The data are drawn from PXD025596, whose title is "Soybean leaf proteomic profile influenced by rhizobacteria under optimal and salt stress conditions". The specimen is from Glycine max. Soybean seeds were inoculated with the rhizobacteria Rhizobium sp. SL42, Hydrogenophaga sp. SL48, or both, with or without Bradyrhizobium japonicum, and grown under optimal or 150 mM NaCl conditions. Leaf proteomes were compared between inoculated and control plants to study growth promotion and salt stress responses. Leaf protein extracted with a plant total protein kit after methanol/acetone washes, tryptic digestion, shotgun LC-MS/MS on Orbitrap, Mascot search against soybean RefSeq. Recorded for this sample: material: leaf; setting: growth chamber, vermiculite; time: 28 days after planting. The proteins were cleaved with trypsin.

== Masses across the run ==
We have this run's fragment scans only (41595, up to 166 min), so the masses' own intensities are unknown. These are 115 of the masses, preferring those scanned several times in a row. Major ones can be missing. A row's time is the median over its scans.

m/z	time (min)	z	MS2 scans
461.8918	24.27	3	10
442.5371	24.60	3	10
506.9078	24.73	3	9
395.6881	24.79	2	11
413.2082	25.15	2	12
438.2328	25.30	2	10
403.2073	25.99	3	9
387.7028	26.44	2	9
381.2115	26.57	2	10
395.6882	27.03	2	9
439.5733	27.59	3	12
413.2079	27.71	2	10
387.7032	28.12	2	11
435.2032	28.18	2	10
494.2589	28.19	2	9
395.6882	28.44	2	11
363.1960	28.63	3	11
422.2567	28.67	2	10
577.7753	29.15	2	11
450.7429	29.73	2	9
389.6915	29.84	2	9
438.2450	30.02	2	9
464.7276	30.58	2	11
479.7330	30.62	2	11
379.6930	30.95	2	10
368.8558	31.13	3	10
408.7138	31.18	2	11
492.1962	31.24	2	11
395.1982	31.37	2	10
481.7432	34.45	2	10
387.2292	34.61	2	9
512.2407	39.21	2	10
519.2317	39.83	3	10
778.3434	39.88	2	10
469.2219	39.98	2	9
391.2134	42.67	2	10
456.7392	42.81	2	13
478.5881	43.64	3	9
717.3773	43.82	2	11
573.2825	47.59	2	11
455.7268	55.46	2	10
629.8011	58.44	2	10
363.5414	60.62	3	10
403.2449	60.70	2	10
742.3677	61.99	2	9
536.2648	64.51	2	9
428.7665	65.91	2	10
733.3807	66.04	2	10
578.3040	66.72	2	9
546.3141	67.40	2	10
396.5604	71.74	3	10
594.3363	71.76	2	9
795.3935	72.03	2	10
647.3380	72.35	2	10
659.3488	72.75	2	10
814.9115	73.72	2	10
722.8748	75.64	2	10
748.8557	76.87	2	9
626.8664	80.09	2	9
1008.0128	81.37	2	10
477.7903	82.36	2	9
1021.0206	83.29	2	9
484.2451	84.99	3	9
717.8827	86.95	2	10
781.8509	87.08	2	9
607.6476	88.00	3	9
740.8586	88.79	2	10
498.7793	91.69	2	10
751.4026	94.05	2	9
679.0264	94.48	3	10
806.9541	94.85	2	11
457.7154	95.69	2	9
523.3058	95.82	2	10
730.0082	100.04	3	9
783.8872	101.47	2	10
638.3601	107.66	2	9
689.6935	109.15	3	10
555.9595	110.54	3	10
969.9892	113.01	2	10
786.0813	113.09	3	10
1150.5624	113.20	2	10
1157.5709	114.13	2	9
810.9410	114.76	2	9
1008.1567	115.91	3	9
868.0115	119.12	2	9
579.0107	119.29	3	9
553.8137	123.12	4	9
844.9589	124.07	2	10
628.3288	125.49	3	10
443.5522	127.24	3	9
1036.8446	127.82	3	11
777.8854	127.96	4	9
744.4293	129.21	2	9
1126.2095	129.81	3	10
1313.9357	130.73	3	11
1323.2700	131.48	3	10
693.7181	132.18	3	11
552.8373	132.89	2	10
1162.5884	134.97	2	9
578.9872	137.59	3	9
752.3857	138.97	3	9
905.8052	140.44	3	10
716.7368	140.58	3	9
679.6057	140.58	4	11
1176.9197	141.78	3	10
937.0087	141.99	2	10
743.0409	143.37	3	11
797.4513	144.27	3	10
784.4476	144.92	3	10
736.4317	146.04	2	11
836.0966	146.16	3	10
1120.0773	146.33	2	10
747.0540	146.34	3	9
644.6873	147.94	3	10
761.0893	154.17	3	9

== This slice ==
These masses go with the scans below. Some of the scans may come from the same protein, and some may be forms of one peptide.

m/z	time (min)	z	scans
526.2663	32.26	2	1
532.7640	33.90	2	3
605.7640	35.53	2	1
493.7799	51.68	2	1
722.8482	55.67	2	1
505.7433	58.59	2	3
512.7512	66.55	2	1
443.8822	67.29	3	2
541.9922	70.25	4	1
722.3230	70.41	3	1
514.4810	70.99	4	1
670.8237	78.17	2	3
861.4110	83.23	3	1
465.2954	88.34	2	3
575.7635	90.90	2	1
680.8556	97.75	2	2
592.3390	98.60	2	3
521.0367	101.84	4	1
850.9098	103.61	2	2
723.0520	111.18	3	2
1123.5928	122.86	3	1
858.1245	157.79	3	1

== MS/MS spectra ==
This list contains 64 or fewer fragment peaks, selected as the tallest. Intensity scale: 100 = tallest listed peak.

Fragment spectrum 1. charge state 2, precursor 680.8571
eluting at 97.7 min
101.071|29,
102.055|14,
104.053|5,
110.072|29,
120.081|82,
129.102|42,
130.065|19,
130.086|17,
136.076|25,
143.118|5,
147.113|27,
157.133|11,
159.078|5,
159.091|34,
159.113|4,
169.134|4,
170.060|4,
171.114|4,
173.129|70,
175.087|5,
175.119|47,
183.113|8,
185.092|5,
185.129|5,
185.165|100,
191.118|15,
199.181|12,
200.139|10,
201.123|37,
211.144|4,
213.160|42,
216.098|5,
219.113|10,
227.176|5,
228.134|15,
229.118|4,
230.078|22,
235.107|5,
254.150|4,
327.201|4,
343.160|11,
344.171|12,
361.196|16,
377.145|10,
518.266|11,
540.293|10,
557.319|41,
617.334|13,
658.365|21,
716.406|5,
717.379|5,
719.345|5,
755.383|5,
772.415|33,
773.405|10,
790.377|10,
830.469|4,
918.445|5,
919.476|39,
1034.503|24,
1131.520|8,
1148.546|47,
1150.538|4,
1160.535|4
Peptide: VLNDFNTPVWR, secure, 99%
From: a variant or close relative of Uncharacterized protein (LOC100783637, I1N0K6)
Peak assignments: 185.165 is a2 | 120.081 is imm F | 1148.546 is y9 | 175.119 is y1 | 213.160 is b2 | 557.319 is y4 | 919.476 is y7 | 159.091 is imm W | 772.415 is y6 | 1034.503 is y8 | 230.078 is int ND | 658.365 is y5 | 361.196 is y2 | 228.134 is int LN | 344.171 is y2-NH3 | 343.160 is int LND | 540.293 is y4-NH3 | 377.145 is int NDF | 200.139 is int LN-CO | 1131.520 is y9-NH3 | 755.383 is y6-NH3 | 216.098 is int NT | 327.201 is b3

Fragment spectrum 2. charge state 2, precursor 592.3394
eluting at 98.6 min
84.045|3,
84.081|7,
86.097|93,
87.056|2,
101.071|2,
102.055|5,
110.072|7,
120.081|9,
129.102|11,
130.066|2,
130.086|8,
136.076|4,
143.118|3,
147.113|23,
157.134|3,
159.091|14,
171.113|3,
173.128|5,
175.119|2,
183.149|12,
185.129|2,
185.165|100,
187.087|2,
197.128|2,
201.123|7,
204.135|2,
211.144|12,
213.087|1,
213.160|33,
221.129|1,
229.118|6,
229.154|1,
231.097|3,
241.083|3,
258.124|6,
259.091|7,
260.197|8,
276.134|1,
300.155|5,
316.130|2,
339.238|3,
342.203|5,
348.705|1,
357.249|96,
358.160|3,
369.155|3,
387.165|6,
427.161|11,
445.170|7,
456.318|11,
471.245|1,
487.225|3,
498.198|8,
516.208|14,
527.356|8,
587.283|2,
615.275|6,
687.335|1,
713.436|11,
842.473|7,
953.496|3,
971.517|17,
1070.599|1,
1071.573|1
Peptide: LVEEWAVPLK, secure, 99%
From: Methylenetetrahydrofolate reductase (LOC100797489, I1KG02)
Peak assignments: 185.165 is a2 | 357.249 is y3 | 86.097 is imm L/I | 213.160 is b2 | 147.113 is y1 | 971.517 is y8 | 516.208 is int EEWA | 159.091 is imm W | 183.149 is int PL-CO | 211.144 is int PL | 129.102 is y1-H2O | 456.318 is y4 | 713.436 is y6 | 427.161 is int EEW-H2O | 260.197 is y2 | 527.356 is y5 | 130.086 is y1-NH3 | 201.123 is int VE-CO | 84.081 is imm K-NH3 | 445.170 is int EEW | 842.473 is y7 | 259.091 is int EE | 229.118 is int VE | 387.165 is int EWA | 258.124 is int WA | 102.055 is imm E | 342.203 is b3 | 339.238 is y3-H2O | 84.045 is imm E-H2O | 241.083 is int EE-H2O | 231.097 is int EE-CO | 143.118 is int AV-CO | 369.155 is int EWA-H2O | 358.160 is int VEE | 171.113 is int AV | 316.130 is int EW | 197.128 is int VP | 348.705 is y6-NH3++ | 471.245 is b4

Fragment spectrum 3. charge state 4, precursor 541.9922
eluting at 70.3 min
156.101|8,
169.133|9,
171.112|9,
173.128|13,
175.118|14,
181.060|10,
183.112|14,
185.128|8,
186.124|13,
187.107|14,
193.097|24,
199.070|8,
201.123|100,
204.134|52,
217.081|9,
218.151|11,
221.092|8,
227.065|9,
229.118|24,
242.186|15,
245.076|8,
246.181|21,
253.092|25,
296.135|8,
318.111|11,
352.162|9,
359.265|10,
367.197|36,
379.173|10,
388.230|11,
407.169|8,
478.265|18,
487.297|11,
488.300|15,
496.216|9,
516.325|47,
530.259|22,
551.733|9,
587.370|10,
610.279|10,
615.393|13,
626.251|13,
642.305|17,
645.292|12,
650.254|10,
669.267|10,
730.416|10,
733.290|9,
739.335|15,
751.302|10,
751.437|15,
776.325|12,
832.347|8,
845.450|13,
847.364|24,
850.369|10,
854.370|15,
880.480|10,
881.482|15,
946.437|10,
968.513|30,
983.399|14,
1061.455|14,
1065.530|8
Peptide: VETGHQDTVHDVAMDYYGK, probable, 90%
From: Uncharacterized protein (LOC100783637, I1N0K6)
Peak assignments: 201.123 is a2 | 204.134 is y2 | 367.197 is y3 | 229.118 is b2 | 847.364 is y7 | 530.259 is y4 | 187.107 is y2-NH3 | 1061.455 is y9 | 186.124 is y2-H2O | 645.292 is y5 | 776.325 is y6 | 318.111 is int AMD | 850.369 is b8-H2O | 946.437 is y8 | 352.162 is int VHD | 296.135 is int TGH

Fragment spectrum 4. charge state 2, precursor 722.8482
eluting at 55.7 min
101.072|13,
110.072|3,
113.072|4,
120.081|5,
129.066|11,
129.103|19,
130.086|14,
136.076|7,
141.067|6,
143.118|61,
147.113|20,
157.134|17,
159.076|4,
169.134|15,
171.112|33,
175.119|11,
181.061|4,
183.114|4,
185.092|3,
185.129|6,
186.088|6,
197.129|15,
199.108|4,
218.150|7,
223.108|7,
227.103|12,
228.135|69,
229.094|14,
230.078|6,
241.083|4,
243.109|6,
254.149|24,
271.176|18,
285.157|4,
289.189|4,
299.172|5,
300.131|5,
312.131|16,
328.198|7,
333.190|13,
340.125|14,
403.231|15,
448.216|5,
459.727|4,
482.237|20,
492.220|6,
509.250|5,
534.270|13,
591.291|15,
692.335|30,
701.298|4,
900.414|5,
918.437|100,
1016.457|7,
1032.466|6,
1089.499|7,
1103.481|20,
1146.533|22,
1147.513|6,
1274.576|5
Peptide: GLGAGGNPETGMNAAK, secure, 99%
From: Uncharacterized protein (LOC100791477, I1LZJ8)
Peak assignments: 918.437 is y9 | 228.135 is b3 | 143.118 is a2 | 171.112 is b2 | 692.335 is y7 | 1146.533 is y12 | 147.113 is y1 | 129.103 is y1-H2O | 271.176 is y3-H2O | 591.291 is y6 | 403.231 is y4 | 130.086 is y1-NH3 | 229.094 is int GGN | 101.072 is int GA-CO | 534.270 is y5 | 227.103 is int PE | 129.066 is int GA | 1089.499 is y11 | 218.150 is y2 | 186.088 is int NA | 141.067 is int TG-H2O | 1032.466 is y10 | 243.109 is int GAGG | 509.250 is b7-H2O | 1274.576 is y14 | 299.172 is b4 | 300.131 is int AGGN | 900.414 is y9-H2O | 199.108 is int PE-CO | 459.727 is y9++ | 289.189 is y3 | 159.076 is int TG

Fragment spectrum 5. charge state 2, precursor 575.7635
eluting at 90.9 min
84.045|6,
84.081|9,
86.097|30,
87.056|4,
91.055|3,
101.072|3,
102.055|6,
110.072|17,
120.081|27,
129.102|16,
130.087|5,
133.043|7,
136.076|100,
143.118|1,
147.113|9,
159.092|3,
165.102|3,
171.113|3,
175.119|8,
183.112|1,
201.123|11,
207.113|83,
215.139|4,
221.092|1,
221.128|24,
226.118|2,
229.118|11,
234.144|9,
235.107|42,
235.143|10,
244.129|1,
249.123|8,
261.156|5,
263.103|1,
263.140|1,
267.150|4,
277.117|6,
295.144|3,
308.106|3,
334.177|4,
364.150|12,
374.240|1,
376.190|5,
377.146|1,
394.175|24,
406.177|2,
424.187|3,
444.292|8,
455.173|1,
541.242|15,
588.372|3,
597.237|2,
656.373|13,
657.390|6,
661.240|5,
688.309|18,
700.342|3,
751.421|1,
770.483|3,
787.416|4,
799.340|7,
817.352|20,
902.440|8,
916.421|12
Peptide: AYVEFFC(cam)SK, secure, 99%
From: Methylenetetrahydrofolate reductase (LOC100797489, I1KG02)
Peak assignments: 136.076 is imm Y | 207.113 is a2 | 235.107 is b2 | 120.081 is imm F | 394.175 is y3 | 817.352 is y6 | 688.309 is y5 | 129.102 is y1-H2O | 541.242 is y4 | 916.421 is y7 | 229.118 is int VE | 201.123 is int VE-CO | 235.143 is int YV-CO | 84.081 is imm K-NH3 | 234.144 is y2 | 147.113 is y1 | 249.123 is int EF-CO | 133.043 is imm C(cam) | 799.340 is y6-H2O | 277.117 is int EF | 84.045 is imm E-H2O | 102.055 is imm E | 130.087 is y1-NH3 | 334.177 is b3 | 267.150 is int FF-CO | 308.106 is int FC(cam) | 295.144 is int FF | 424.187 is int EFF | 406.177 is int EFF-H2O | 377.146 is y3-NH3 | 455.173 is int FFC(cam) | 263.140 is int YV

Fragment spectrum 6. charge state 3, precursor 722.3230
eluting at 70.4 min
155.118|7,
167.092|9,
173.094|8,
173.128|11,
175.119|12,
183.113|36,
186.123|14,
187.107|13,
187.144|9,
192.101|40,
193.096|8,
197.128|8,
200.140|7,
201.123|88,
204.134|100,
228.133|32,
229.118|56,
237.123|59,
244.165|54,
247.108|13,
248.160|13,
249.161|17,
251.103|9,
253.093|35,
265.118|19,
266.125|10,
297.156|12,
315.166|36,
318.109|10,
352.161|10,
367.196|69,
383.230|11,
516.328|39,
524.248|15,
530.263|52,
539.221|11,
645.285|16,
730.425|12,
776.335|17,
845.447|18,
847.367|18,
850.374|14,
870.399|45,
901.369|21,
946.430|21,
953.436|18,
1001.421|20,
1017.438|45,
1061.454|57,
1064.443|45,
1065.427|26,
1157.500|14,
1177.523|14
Same neutral mass as scan 3, at another charge and at about the same time. Recurring here: that scan's y2, y3, y4, y5, y6, y7, y8 and y9.
Peptide: VETGHQDTVHDVAMDYYGK, secure, 99%
From: Uncharacterized protein (LOC100783637, I1N0K6)
Peak assignments: 204.134 is y2 | 201.123 is a2 | 367.196 is y3 | 1061.454 is y9 | 229.118 is b2 | 530.263 is y4 | 253.093 is int HD | 946.430 is y8 | 1001.421 is b18-NH3++ | 847.367 is y7 | 776.335 is y6 | 645.285 is y5 | 524.248 is b5 | 850.374 is b8-H2O | 186.123 is y2-H2O | 187.107 is y2-NH3 | 352.161 is int VHD | 318.109 is int AMD | 266.125 is int HQ

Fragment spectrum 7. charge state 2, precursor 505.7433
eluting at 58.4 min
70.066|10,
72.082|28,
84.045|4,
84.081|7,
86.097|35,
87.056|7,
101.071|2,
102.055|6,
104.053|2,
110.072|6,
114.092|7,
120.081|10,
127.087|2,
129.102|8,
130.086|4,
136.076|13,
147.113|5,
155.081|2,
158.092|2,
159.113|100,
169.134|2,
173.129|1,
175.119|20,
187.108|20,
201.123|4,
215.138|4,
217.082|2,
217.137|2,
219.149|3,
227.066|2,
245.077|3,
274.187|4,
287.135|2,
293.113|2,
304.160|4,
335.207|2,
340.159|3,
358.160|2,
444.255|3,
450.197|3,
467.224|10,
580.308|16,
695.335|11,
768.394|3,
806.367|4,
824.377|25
Peptide: SVEDIYER, secure, 99%
From: a variant or close relative of Methylenetetrahydrofolate reductase (LOC100797489, I1KG02)
Peak assignments: 159.113 is a2 | 86.097 is imm L/I | 72.082 is imm V | 824.377 is y6 | 187.108 is b2 | 175.119 is y1 | 580.308 is y4 | 136.076 is imm Y | 695.335 is y5 | 467.224 is y3 | 102.055 is imm E | 806.367 is y6-H2O | 84.045 is imm E-H2O | 304.160 is y2 | 450.197 is y3-NH3 | 245.077 is int ED | 293.113 is int YE | 158.092 is y1-NH3 | 287.135 is y2-NH3 | 358.160 is int EDI | 227.066 is int ED-H2O | 217.082 is int ED-CO

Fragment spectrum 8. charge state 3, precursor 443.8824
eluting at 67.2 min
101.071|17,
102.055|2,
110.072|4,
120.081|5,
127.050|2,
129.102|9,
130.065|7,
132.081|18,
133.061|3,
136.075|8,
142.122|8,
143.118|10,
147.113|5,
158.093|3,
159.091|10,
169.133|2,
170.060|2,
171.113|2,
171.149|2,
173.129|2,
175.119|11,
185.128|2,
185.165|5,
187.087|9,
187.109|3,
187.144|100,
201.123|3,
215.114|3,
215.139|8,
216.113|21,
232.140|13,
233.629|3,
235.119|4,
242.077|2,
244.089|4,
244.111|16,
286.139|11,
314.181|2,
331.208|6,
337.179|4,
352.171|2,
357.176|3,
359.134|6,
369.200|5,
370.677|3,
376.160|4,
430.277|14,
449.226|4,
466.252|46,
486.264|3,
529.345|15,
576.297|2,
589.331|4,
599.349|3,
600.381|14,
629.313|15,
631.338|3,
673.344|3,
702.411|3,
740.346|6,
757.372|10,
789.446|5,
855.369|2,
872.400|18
Peptide: TIGWDQYPHGR, secure, 99%
From: Methylenetetrahydrofolate reductase (LOC100797489, I1KG02)
Peak assignments: 187.144 is a2 | 466.252 is y4 | 872.400 is y7 | 101.071 is imm Q | 629.313 is y5 | 232.140 is y2 | 175.119 is y1 | 143.118 is int IG-CO | 159.091 is imm W | 757.372 is y6 | 215.139 is b2 | 136.075 is imm Y | 359.134 is int GWD | 740.346 is y6-NH3 | 369.200 is y3 | 449.226 is y4-NH3 | 235.119 is int PH | 110.072 is imm H | 215.114 is y2-NH3 | 370.677 is y6-NH3++ | 158.093 is y1-NH3 | 233.629 is y4++ | 855.369 is y7-NH3 | 171.113 is int IG | 352.171 is y3-NH3
Likely co-fragmented peptide: GDLAVVVGR (2+), giving 286.139 is b3 | 331.208 is y3 | 357.176 is b4 | 430.277 is y4 | 529.345 is y5 | 600.381 is y6

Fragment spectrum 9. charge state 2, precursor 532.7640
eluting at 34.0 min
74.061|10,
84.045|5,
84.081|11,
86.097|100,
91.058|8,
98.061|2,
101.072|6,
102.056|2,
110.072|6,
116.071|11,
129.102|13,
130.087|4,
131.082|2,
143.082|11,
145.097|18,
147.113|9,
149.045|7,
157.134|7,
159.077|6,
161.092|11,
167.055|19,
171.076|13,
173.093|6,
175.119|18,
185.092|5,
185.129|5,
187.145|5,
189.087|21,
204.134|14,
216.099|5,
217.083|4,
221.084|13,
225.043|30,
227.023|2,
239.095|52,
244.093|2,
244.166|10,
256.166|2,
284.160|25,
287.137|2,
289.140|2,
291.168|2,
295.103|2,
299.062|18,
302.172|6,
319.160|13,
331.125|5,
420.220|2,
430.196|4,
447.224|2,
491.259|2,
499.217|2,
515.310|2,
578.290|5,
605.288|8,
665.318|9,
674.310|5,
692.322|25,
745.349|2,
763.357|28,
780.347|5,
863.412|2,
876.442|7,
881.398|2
Peptide: STIASASQDGK, secure, 99%
From: Uncharacterized protein (LOC100783637, I1N0K6)
Peak assignments: 86.097 is imm L/I | 763.357 is y8 | 692.322 is y7 | 284.160 is b3-H2O | 189.087 is b2 | 204.134 is y2 | 319.160 is y3 | 129.102 is y1-H2O | 171.076 is b2-H2O | 84.081 is imm K-NH3 | 161.092 is a2 | 74.061 is imm T | 147.113 is y1 | 605.288 is y6 | 157.134 is int IA-CO | 876.442 is y9 | 101.072 is imm Q | 302.172 is b3 | 159.077 is int AS | 185.129 is int IA | 216.099 is int SQ | 331.125 is int SQD | 674.310 is y7-H2O | 84.045 is imm Q-NH3 | 430.196 is y4-NH3 | 130.087 is y1-NH3 | 447.224 is y4 | 745.349 is y8-H2O | 244.093 is int QD | 287.137 is int ASQ | 131.082 is int AS-CO

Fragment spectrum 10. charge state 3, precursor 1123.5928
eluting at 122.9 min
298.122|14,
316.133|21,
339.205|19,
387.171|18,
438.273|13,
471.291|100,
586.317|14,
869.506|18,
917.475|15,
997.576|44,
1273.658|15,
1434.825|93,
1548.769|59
Peptide: IDQAHPVGVTSVSWAPSMAPGALVGAGLLDPVQK, uncertain, 60%
From: Uncharacterized protein (LOC100783637, I1N0K6), if the peptide is right
Peak assignments: 471.291 is y4 | 1434.825 is y15 | 1548.769 is b15 | 316.133 is int PSM | 387.171 is int APSM | 869.506 is y8 | 1273.658 is b13-H2O | 917.475 is b9 | 298.122 is int PSM-H2O | 586.317 is y5

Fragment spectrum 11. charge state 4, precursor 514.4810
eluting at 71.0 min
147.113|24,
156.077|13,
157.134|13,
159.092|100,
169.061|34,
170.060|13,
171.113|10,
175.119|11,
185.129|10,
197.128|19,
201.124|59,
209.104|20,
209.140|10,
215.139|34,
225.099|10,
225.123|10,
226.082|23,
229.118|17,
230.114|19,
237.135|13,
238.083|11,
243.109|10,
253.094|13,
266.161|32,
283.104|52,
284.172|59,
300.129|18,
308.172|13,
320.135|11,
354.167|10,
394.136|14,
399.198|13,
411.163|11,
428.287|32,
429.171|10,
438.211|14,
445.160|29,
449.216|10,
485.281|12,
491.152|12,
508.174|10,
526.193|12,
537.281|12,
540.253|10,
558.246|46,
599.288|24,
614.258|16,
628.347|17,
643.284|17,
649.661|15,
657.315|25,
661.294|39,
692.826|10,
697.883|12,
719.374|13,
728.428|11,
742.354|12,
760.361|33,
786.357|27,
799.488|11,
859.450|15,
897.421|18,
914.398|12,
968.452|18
Peptide: EGNQNEWTQAHVFDDHK, secure, 99%
From: Uncharacterized protein (LOC100783637, I1N0K6)
Peak assignments: 159.092 is imm W | 284.172 is y2 | 283.104 is b3-H2O | 661.294 is y5 | 169.061 is b2-H2O | 760.361 is y6 | 266.161 is y2-H2O | 147.113 is y1 | 599.288 is y10++ | 968.452 is y8 | 897.421 is y7 | 300.129 is int GNQ | 643.284 is y5-H2O | 438.211 is int TQAH | 308.172 is int AHV | 399.198 is y3 | 742.354 is y6-H2O | 526.193 is b5-NH3 | 411.163 is b4-H2O | 540.253 is y9-NH3++ | 429.171 is b4 | 449.216 is y7++

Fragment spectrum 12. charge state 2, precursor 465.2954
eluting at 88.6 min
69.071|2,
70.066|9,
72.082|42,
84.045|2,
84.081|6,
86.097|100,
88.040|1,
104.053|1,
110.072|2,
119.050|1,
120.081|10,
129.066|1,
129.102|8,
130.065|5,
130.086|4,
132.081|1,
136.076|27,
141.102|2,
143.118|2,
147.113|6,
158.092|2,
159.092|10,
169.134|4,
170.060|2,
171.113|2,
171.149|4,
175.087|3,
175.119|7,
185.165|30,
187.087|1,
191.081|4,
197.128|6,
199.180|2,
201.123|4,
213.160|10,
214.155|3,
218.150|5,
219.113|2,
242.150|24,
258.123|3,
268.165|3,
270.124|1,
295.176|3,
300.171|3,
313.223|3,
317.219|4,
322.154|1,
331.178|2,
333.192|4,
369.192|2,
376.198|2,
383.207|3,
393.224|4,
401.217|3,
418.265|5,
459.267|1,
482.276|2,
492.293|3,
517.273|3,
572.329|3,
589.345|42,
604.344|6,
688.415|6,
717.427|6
Peptide: VIIWTVAK, secure, 99%
From: Uncharacterized protein (LOC100783637, I1N0K6)
Peak assignments: 86.097 is imm L/I | 72.082 is imm V | 185.165 is a2 | 213.160 is b2 | 159.092 is imm W | 129.102 is y1-H2O | 84.081 is imm K-NH3 | 147.113 is y1 | 604.344 is y5 | 717.427 is y6 | 218.150 is y2 | 418.265 is y4 | 201.123 is y2-NH3 | 130.086 is y1-NH3 | 317.219 is y3 | 401.217 is int IWT | 383.207 is int IWT-H2O | 300.171 is int IW | 171.113 is int VA | 143.118 is int VA-CO
Likely co-fragmented peptide: AGIVPVAFR (2+), giving 129.066 is b2 | 175.119 is y1 | 242.150 is b3 | 393.224 is y3 | 492.293 is y4 | 589.345 is y5 | 688.415 is y6

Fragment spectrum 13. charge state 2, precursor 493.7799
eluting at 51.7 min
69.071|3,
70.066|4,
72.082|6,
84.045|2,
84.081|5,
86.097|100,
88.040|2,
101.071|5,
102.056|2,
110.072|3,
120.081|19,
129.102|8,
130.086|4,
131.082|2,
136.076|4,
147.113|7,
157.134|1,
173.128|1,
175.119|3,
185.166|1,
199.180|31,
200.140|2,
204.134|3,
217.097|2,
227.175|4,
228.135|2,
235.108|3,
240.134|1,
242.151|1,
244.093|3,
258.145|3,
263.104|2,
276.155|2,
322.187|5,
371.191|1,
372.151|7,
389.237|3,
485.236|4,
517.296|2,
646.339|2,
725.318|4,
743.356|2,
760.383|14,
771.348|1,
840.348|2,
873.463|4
Peptide: IINEQLEK, secure, 99%
From: a variant or close relative of Methylenetetrahydrofolate reductase (LOC100797489, I1KG02)
Peak assignments: 86.097 is imm L/I | 199.180 is a2 | 760.383 is y6 | 129.102 is y1-H2O | 372.151 is int NEQ | 147.113 is y1 | 84.081 is imm K-NH3 | 101.071 is imm Q | 227.175 is b2 | 873.463 is y7 | 130.086 is y1-NH3 | 485.236 is int INEQ | 389.237 is y3 | 244.093 is int NE | 258.145 is y2-H2O | 84.045 is imm E-H2O | 200.140 is int IN-CO | 102.056 is imm E | 276.155 is y2 | 646.339 is y5 | 517.296 is y4 | 228.135 is int IN | 743.356 is y6-NH3 | 242.151 is int QL | 371.191 is int EQL

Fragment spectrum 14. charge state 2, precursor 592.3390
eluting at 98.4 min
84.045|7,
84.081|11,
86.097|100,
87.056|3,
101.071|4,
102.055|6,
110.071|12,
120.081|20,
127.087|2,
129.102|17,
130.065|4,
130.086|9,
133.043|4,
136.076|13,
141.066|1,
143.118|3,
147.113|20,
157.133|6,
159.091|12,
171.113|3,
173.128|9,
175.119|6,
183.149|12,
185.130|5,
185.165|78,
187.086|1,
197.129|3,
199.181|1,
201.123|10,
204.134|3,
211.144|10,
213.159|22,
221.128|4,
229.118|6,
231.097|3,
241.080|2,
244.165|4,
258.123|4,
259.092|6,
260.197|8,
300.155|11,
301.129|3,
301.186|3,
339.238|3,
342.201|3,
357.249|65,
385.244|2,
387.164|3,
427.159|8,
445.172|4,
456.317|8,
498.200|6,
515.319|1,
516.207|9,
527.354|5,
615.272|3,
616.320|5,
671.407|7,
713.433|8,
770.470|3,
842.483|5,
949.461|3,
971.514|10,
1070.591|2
Same precursor as scan 2 and at about the same time. Shared peaks include that scan's y1, y2, y3, y4, y5, y6, y7 and y8.
Peptide: LVEEWAVPLK, secure, 99%
From: Methylenetetrahydrofolate reductase (LOC100797489, I1KG02)
Peak assignments: 86.097 is imm L/I | 185.165 is a2 | 357.249 is y3 | 213.159 is b2 | 147.113 is y1 | 129.102 is y1-H2O | 159.091 is imm W | 183.149 is int PL-CO | 84.081 is imm K-NH3 | 201.123 is int VE-CO | 211.144 is int PL | 971.514 is y8 | 130.086 is y1-NH3 | 516.207 is int EEWA | 713.433 is y6 | 456.317 is y4 | 427.159 is int EEW-H2O | 260.197 is y2 | 84.045 is imm E-H2O | 259.092 is int EE | 102.055 is imm E | 229.118 is int VE | 842.483 is y7 | 527.354 is y5 | 445.172 is int EEW | 258.123 is int WA | 387.164 is int EWA | 339.238 is y3-H2O | 342.201 is b3 | 143.118 is int AV-CO | 171.113 is int AV | 197.129 is int VP | 231.097 is int EE-CO | 1070.591 is y9 | 241.080 is int EE-H2O
Likely co-fragmented peptide: LADLVGVTLGPK (2+), giving 185.130 is b2 | 244.165 is y2 | 300.155 is b3 | 301.186 is y3 | 515.319 is y5 | 671.407 is y7

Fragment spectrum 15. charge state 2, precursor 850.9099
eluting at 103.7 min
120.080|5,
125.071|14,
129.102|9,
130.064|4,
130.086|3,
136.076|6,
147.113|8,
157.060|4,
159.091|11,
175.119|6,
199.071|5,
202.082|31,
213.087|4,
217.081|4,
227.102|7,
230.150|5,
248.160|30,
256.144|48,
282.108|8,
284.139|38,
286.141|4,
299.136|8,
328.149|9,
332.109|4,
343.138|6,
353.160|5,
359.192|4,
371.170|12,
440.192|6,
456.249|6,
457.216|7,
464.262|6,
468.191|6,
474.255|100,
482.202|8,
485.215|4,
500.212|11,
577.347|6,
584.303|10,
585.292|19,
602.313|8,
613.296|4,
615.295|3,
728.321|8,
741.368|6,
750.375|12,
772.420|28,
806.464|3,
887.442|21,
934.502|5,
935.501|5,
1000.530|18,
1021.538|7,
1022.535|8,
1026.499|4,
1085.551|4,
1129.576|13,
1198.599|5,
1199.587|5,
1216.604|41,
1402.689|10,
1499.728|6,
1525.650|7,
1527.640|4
Peptide: SNPWSELDGLQPETK, secure, 99%
From: Methylenetetrahydrofolate reductase (LOC100797489, I1KG02)
Peak assignments: 474.255 is y4 | 256.144 is int PW-CO | 1216.604 is y11 | 284.139 is int PW | 202.082 is b2 | 248.160 is y2 | 772.420 is y7 | 887.442 is y8 | 585.292 is y5-NH3 | 1000.530 is y9 | 1129.576 is y10 | 371.170 is int PWS | 750.375 is y13++ | 159.091 is imm W | 500.212 is int PWSE | 584.303 is y5-H2O | 1402.689 is y12 | 129.102 is y1-H2O | 328.149 is int PET | 299.136 is b3 | 728.321 is int PWSELD | 282.108 is b3-NH3 | 602.313 is y5 | 147.113 is y1 | 457.216 is a4 | 227.102 is int PE | 468.191 is b4-NH3 | 741.368 is y13-H2O++ | 456.249 is y4-H2O | 1499.728 is y13 | 353.160 is int PWS-H2O | 230.150 is y2-H2O | 1198.599 is y11-H2O | 199.071 is int SE-H2O | 1199.587 is y11-NH3 | 217.081 is int SE | 359.192 is y3-H2O | 613.296 is int PWSEL | 286.141 is int LDG | 485.215 is b4 | 130.086 is y1-NH3

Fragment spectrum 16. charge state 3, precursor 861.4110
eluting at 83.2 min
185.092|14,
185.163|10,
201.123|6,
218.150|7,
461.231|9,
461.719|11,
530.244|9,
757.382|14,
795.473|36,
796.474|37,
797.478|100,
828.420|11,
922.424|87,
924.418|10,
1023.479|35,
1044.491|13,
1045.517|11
Peptide: KDVSGGNVAESLEATTTPSNYNEAK, probable, 90%
From: a variant or close relative of Uncharacterized protein (LOC100791477, I1LZJ8)
Peak assignments: 922.424 is y8 | 1023.479 is y9 | 757.382 is b8 | 185.092 is int PS | 1044.491 is b11 | 461.719 is y8++ | 828.420 is b9 | 461.231 is y4 | 218.150 is y2 | 201.123 is y2-NH3

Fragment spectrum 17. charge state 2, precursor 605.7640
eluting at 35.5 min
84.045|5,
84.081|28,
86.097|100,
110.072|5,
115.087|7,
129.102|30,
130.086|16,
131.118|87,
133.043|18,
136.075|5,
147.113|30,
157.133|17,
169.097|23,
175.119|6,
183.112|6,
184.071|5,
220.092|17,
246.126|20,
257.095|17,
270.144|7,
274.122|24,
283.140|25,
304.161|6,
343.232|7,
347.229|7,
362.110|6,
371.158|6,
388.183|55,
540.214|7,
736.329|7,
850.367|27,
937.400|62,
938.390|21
Peptide: LC(cam)SGGC(cam)DNTVK, secure, 99%
From: Uncharacterized protein (LOC100783637, I1N0K6)
Peak assignments: 86.097 is imm L/I | 937.400 is y9 | 147.113 is y1 | 129.102 is y1-H2O | 84.081 is imm K-NH3 | 850.367 is y8 | 274.122 is b2 | 246.126 is a2 | 133.043 is imm C(cam) | 130.086 is y1-NH3 | 736.329 is y6 | 540.214 is y10-H2O++ | 347.229 is y3 | 362.110 is int C(cam)SGG

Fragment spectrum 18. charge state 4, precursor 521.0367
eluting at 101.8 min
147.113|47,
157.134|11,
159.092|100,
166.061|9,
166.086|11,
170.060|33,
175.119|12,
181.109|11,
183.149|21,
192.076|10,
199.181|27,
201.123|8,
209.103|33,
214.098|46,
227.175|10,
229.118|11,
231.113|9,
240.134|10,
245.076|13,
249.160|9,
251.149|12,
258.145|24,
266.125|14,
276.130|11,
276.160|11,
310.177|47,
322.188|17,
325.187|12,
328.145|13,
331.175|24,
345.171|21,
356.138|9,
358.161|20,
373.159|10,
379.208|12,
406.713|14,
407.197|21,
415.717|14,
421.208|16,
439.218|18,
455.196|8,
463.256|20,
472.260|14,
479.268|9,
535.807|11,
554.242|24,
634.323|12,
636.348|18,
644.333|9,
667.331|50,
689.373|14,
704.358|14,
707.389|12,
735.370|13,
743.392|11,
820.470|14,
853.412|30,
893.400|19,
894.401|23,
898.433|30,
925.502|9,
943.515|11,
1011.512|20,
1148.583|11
Peptide: ILAHGINTLHLYTLNMEK, secure, 99%
From: Methylenetetrahydrofolate reductase (LOC100797489, I1KG02)
Peak assignments: 147.113 is y1 | 898.433 is y7 | 199.181 is a2 | 258.145 is y2-H2O | 407.197 is y3 | 1011.512 is y8 | 322.188 is int LAH | 820.470 is b8 | 266.125 is int AHG | 735.370 is y6 | 379.208 is int LAHG | 634.323 is y5 | 535.807 is b10++ | 276.160 is y2 | 1148.583 is y9 | 227.175 is b2

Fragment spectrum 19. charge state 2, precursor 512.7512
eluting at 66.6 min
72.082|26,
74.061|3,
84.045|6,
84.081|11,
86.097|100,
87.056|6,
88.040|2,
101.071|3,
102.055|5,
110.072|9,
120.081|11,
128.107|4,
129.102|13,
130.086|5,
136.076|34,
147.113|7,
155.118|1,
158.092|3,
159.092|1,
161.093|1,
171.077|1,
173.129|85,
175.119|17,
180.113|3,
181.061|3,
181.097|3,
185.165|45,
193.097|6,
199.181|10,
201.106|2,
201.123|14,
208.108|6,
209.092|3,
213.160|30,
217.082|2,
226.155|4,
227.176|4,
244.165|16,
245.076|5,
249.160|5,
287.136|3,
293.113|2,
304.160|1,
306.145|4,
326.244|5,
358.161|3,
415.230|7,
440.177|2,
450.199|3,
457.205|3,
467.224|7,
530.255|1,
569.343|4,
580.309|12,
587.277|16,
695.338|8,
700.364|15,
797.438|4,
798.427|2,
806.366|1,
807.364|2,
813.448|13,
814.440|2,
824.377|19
Peptide: SIEDIYER, secure, 99%
From: Methylenetetrahydrofolate reductase (LOC100797489, I1KG02)
Peak assignments: 86.097 is imm L/I | 173.129 is a2 | 136.076 is imm Y | 824.377 is y6 | 175.119 is y1 | 201.123 is b2 | 580.309 is y4 | 695.338 is y5 | 467.224 is y3 | 84.045 is imm E-H2O | 102.055 is imm E | 245.076 is int ED | 287.136 is y2-NH3 | 450.199 is y3-NH3 | 358.161 is int IED | 158.092 is y1-NH3 | 88.040 is imm D | 217.082 is int ED-CO | 293.113 is int YE | 806.366 is y6-H2O | 304.160 is y2
Likely co-fragmented peptide: VIILGDGNPK (2+), giving 147.113 is y1 | 213.160 is b2 | 244.165 is y2 | 326.244 is b3 | 415.230 is y4 | 530.255 is y5 | 587.277 is y6 | 700.364 is y7 | 813.448 is y8

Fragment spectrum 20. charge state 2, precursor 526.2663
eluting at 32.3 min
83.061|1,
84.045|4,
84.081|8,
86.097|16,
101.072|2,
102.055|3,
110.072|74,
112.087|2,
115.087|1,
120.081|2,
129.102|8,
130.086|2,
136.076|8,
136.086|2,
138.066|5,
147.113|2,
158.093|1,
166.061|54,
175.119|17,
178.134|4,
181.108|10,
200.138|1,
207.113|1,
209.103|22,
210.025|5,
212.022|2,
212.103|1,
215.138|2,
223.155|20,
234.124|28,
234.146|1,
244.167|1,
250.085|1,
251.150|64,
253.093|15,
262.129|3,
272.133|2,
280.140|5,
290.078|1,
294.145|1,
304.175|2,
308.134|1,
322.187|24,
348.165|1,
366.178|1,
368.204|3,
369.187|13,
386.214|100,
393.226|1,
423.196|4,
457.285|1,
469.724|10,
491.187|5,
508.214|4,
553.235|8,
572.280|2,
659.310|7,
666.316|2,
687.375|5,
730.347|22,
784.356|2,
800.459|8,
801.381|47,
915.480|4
Peptide: IHAASADPNR, secure, 99%
From: Methylenetetrahydrofolate reductase (LOC100797489, I1KG02)
Peak assignments: 386.214 is y3 | 110.072 is imm H | 251.150 is b2 | 801.381 is y8 | 322.187 is b3 | 730.347 is y7 | 209.103 is int HA | 223.155 is a2 | 175.119 is y1 | 86.097 is imm L/I | 369.187 is y3-NH3 | 469.724 is y9++ | 181.108 is int HA-CO | 659.310 is y6 | 280.140 is int HAA | 368.204 is y3-H2O | 784.356 is y8-NH3 | 112.087 is imm R-NH3 | 272.133 is y2-NH3 | 304.175 is b3-H2O | 666.316 is b7 | 572.280 is y5 | 393.226 is b4 | 158.093 is y1-NH3 | 212.103 is int PN
Likely co-fragmented peptide: HDITEGRPK (2+), giving 147.113 is y1 | 244.167 is y2 | 253.093 is b2 | 366.178 is b3 | 457.285 is y4 | 687.375 is y6 | 800.459 is y7

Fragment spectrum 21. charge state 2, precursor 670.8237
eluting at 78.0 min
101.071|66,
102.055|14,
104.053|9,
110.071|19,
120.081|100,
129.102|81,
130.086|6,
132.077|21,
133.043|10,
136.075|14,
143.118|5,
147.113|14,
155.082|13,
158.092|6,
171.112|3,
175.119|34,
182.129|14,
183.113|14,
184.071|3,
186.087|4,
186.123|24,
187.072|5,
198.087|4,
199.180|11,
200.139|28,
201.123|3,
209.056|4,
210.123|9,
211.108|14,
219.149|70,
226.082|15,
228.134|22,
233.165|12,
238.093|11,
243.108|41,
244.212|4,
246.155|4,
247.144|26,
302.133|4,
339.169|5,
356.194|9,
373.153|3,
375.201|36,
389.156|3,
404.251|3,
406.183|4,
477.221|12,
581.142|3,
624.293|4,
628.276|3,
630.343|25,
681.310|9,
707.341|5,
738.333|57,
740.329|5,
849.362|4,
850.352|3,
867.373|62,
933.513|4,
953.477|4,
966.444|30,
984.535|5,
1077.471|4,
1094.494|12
Peptide: FVQVEGGFAC(cam)AR, secure, 99%
From: Methylenetetrahydrofolate reductase (LOC100797489, I1KG02)
Peak assignments: 120.081 is imm F | 219.149 is a2 | 101.071 is imm Q | 867.373 is y8 | 738.333 is y7 | 375.201 is b3 | 175.119 is y1 | 966.444 is y9 | 200.139 is int VQ-CO | 247.144 is b2 | 228.134 is int VQ | 102.055 is imm E | 1094.494 is y10 | 477.221 is y4 | 133.043 is imm C(cam) | 681.310 is y6 | 158.092 is y1-NH3 | 187.072 is int EG | 1077.471 is b10-H2O | 624.293 is y5 | 849.362 is y8-H2O | 246.155 is y2 | 406.183 is y3 | 850.352 is y8-NH3 | 389.156 is y3-NH3
Likely co-fragmented peptide: NQISGPIPESLGK (2+), giving 147.113 is y1 | 243.108 is b2 | 356.194 is b3 | 404.251 is y4 | 630.343 is y6 | 984.535 is y10

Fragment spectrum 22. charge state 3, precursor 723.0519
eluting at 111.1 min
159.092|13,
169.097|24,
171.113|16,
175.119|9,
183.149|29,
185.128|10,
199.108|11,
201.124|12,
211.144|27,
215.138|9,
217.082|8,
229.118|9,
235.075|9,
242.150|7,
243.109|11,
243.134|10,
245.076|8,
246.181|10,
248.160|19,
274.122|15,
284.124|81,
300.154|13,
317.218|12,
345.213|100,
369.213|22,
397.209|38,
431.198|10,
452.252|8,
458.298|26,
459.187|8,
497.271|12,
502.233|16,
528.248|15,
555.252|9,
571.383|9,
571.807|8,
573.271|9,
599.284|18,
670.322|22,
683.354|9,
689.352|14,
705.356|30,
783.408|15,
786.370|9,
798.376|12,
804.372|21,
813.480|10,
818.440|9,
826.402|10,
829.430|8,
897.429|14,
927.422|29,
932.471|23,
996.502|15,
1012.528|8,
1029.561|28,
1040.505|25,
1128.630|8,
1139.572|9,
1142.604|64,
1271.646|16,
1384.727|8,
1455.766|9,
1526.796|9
Peptide: IPADIMAALEPIKDNEEAVK, secure, 99%
From: Methylenetetrahydrofolate reductase (LOC100797489, I1KG02)
Peak assignments: 284.124 is int PAD | 1142.604 is y10 | 397.209 is b4 | 183.149 is a2 | 211.144 is b2 | 932.471 is y8 | 369.213 is a4 | 804.372 is y7 | 599.284 is int PADIMA | 1271.646 is y11 | 528.248 is int PADIM | 783.408 is b8 | 274.122 is int MAA | 689.352 is y6 | 300.154 is int ADI | 317.218 is y3 | 246.181 is y2 | 431.198 is int ADIM | 1526.796 is y14 | 786.370 is y7-H2O | 1455.766 is y13 | 571.807 is y10++ | 829.430 is y15++ | 1384.727 is y12

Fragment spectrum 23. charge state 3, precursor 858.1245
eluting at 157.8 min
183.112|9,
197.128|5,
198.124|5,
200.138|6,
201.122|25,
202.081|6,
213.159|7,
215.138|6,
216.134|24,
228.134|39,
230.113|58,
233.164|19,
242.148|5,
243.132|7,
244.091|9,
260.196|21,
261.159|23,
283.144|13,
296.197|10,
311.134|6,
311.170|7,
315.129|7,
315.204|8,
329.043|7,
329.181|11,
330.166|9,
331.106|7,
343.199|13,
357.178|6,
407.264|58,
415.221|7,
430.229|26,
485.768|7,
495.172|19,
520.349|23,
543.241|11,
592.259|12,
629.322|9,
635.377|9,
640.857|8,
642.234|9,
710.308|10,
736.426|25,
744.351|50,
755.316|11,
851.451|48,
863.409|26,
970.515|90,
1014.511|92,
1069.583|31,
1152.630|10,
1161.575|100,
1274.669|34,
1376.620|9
Peptide: SKVDAGADLIVTQLFYDTDIFLK, secure, 99%
From: Methylenetetrahydrofolate reductase (LOC100797489, I1KG02)
Peak assignments: 1161.575 is y9 | 1014.511 is y8 | 970.515 is b10 | 230.113 is int TQ | 407.264 is y3 | 744.351 is b8 | 851.451 is y7 | 1274.669 is y10 | 1069.583 is b11 | 430.229 is b4 | 736.426 is y6 | 201.122 is int VT | 216.134 is b2 | 261.159 is int LF | 520.349 is y4 | 260.196 is y2 | 233.164 is int LF-CO | 495.172 is int YDTD | 343.199 is int KVD | 329.181 is int VTQ | 1152.630 is b12-H2O | 629.322 is b7 | 183.112 is int VT-H2O | 635.377 is y5 | 244.091 is int DAG | 330.166 is int TDI | 315.204 is b3 | 315.129 is int DAGA | 485.768 is b10++ | 311.170 is int VTQ-H2O | 213.159 is int IV | 357.178 is int GADL | 242.148 is int QL | 198.124 is b2-H2O

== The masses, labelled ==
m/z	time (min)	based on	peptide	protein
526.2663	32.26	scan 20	IHAASADPNR	Methylenetetrahydrofolate reductase (I1KG02)
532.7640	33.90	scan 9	STIASASQDGK	Uncharacterized protein (I1N0K6)
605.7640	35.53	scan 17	LC(cam)SGGC(cam)DNTVK	Uncharacterized protein (I1N0K6)
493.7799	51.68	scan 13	IINEQLEK	a variant or close relative of Methylenetetrahydrofolate reductase (I1KG02)
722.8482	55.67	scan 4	GLGAGGNPETGMNAAK	Uncharacterized protein (I1LZJ8)
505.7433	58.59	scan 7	SVEDIYER	a variant or close relative of Methylenetetrahydrofolate reductase (I1KG02)
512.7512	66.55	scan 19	SIEDIYER	Methylenetetrahydrofolate reductase (I1KG02)
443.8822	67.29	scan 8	TIGWDQYPHGR	Methylenetetrahydrofolate reductase (I1KG02)
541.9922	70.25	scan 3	VETGHQDTVHDVAMDYYGK	Uncharacterized protein (I1N0K6)
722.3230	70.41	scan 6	VETGHQDTVHDVAMDYYGK	Uncharacterized protein (I1N0K6)
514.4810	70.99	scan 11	EGNQNEWTQAHVFDDHK	Uncharacterized protein (I1N0K6)
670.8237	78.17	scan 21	FVQVEGGFAC(cam)AR	Methylenetetrahydrofolate reductase (I1KG02)
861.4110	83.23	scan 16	KDVSGGNVAESLEATTTPSNYNEAK	a variant or close relative of Uncharacterized protein (I1LZJ8)
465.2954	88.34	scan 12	VIIWTVAK	Uncharacterized protein (I1N0K6)
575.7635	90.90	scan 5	AYVEFFC(cam)SK	Methylenetetrahydrofolate reductase (I1KG02)
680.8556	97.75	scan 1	VLNDFNTPVWR	a variant or close relative of Uncharacterized protein (I1N0K6)
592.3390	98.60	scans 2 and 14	LVEEWAVPLK	Methylenetetrahydrofolate reductase (I1KG02)
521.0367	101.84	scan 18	ILAHGINTLHLYTLNMEK	Methylenetetrahydrofolate reductase (I1KG02)
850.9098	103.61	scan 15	SNPWSELDGLQPETK	Methylenetetrahydrofolate reductase (I1KG02)
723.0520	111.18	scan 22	IPADIMAALEPIKDNEEAVK	Methylenetetrahydrofolate reductase (I1KG02)
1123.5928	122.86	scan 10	IDQAHPVGVTSVSWAPSMAPGALVGAGLLDPVQK (uncertain)	Uncharacterized protein (I1N0K6), if the peptide is right
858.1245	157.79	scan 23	SKVDAGADLIVTQLFYDTDIFLK	Methylenetetrahydrofolate reductase (I1KG02)

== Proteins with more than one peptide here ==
- Scans 1, 3, 6, 9, 11, 12 and 17: 6 peptides of Uncharacterized protein (LOC100783637, I1N0K6) or of its close relatives. Scan 10 may belong here too.
- Scans 2, 5, 7, 8, 13, 14, 15, 18, 19, 20, 21, 22 and 23: 12 peptides of Methylenetetrahydrofolate reductase (LOC100797489, I1KG02) or of its close relatives.
- Scans 4 and 16: 2 peptides of Uncharacterized protein (LOC100791477, I1LZJ8) or of its close relatives.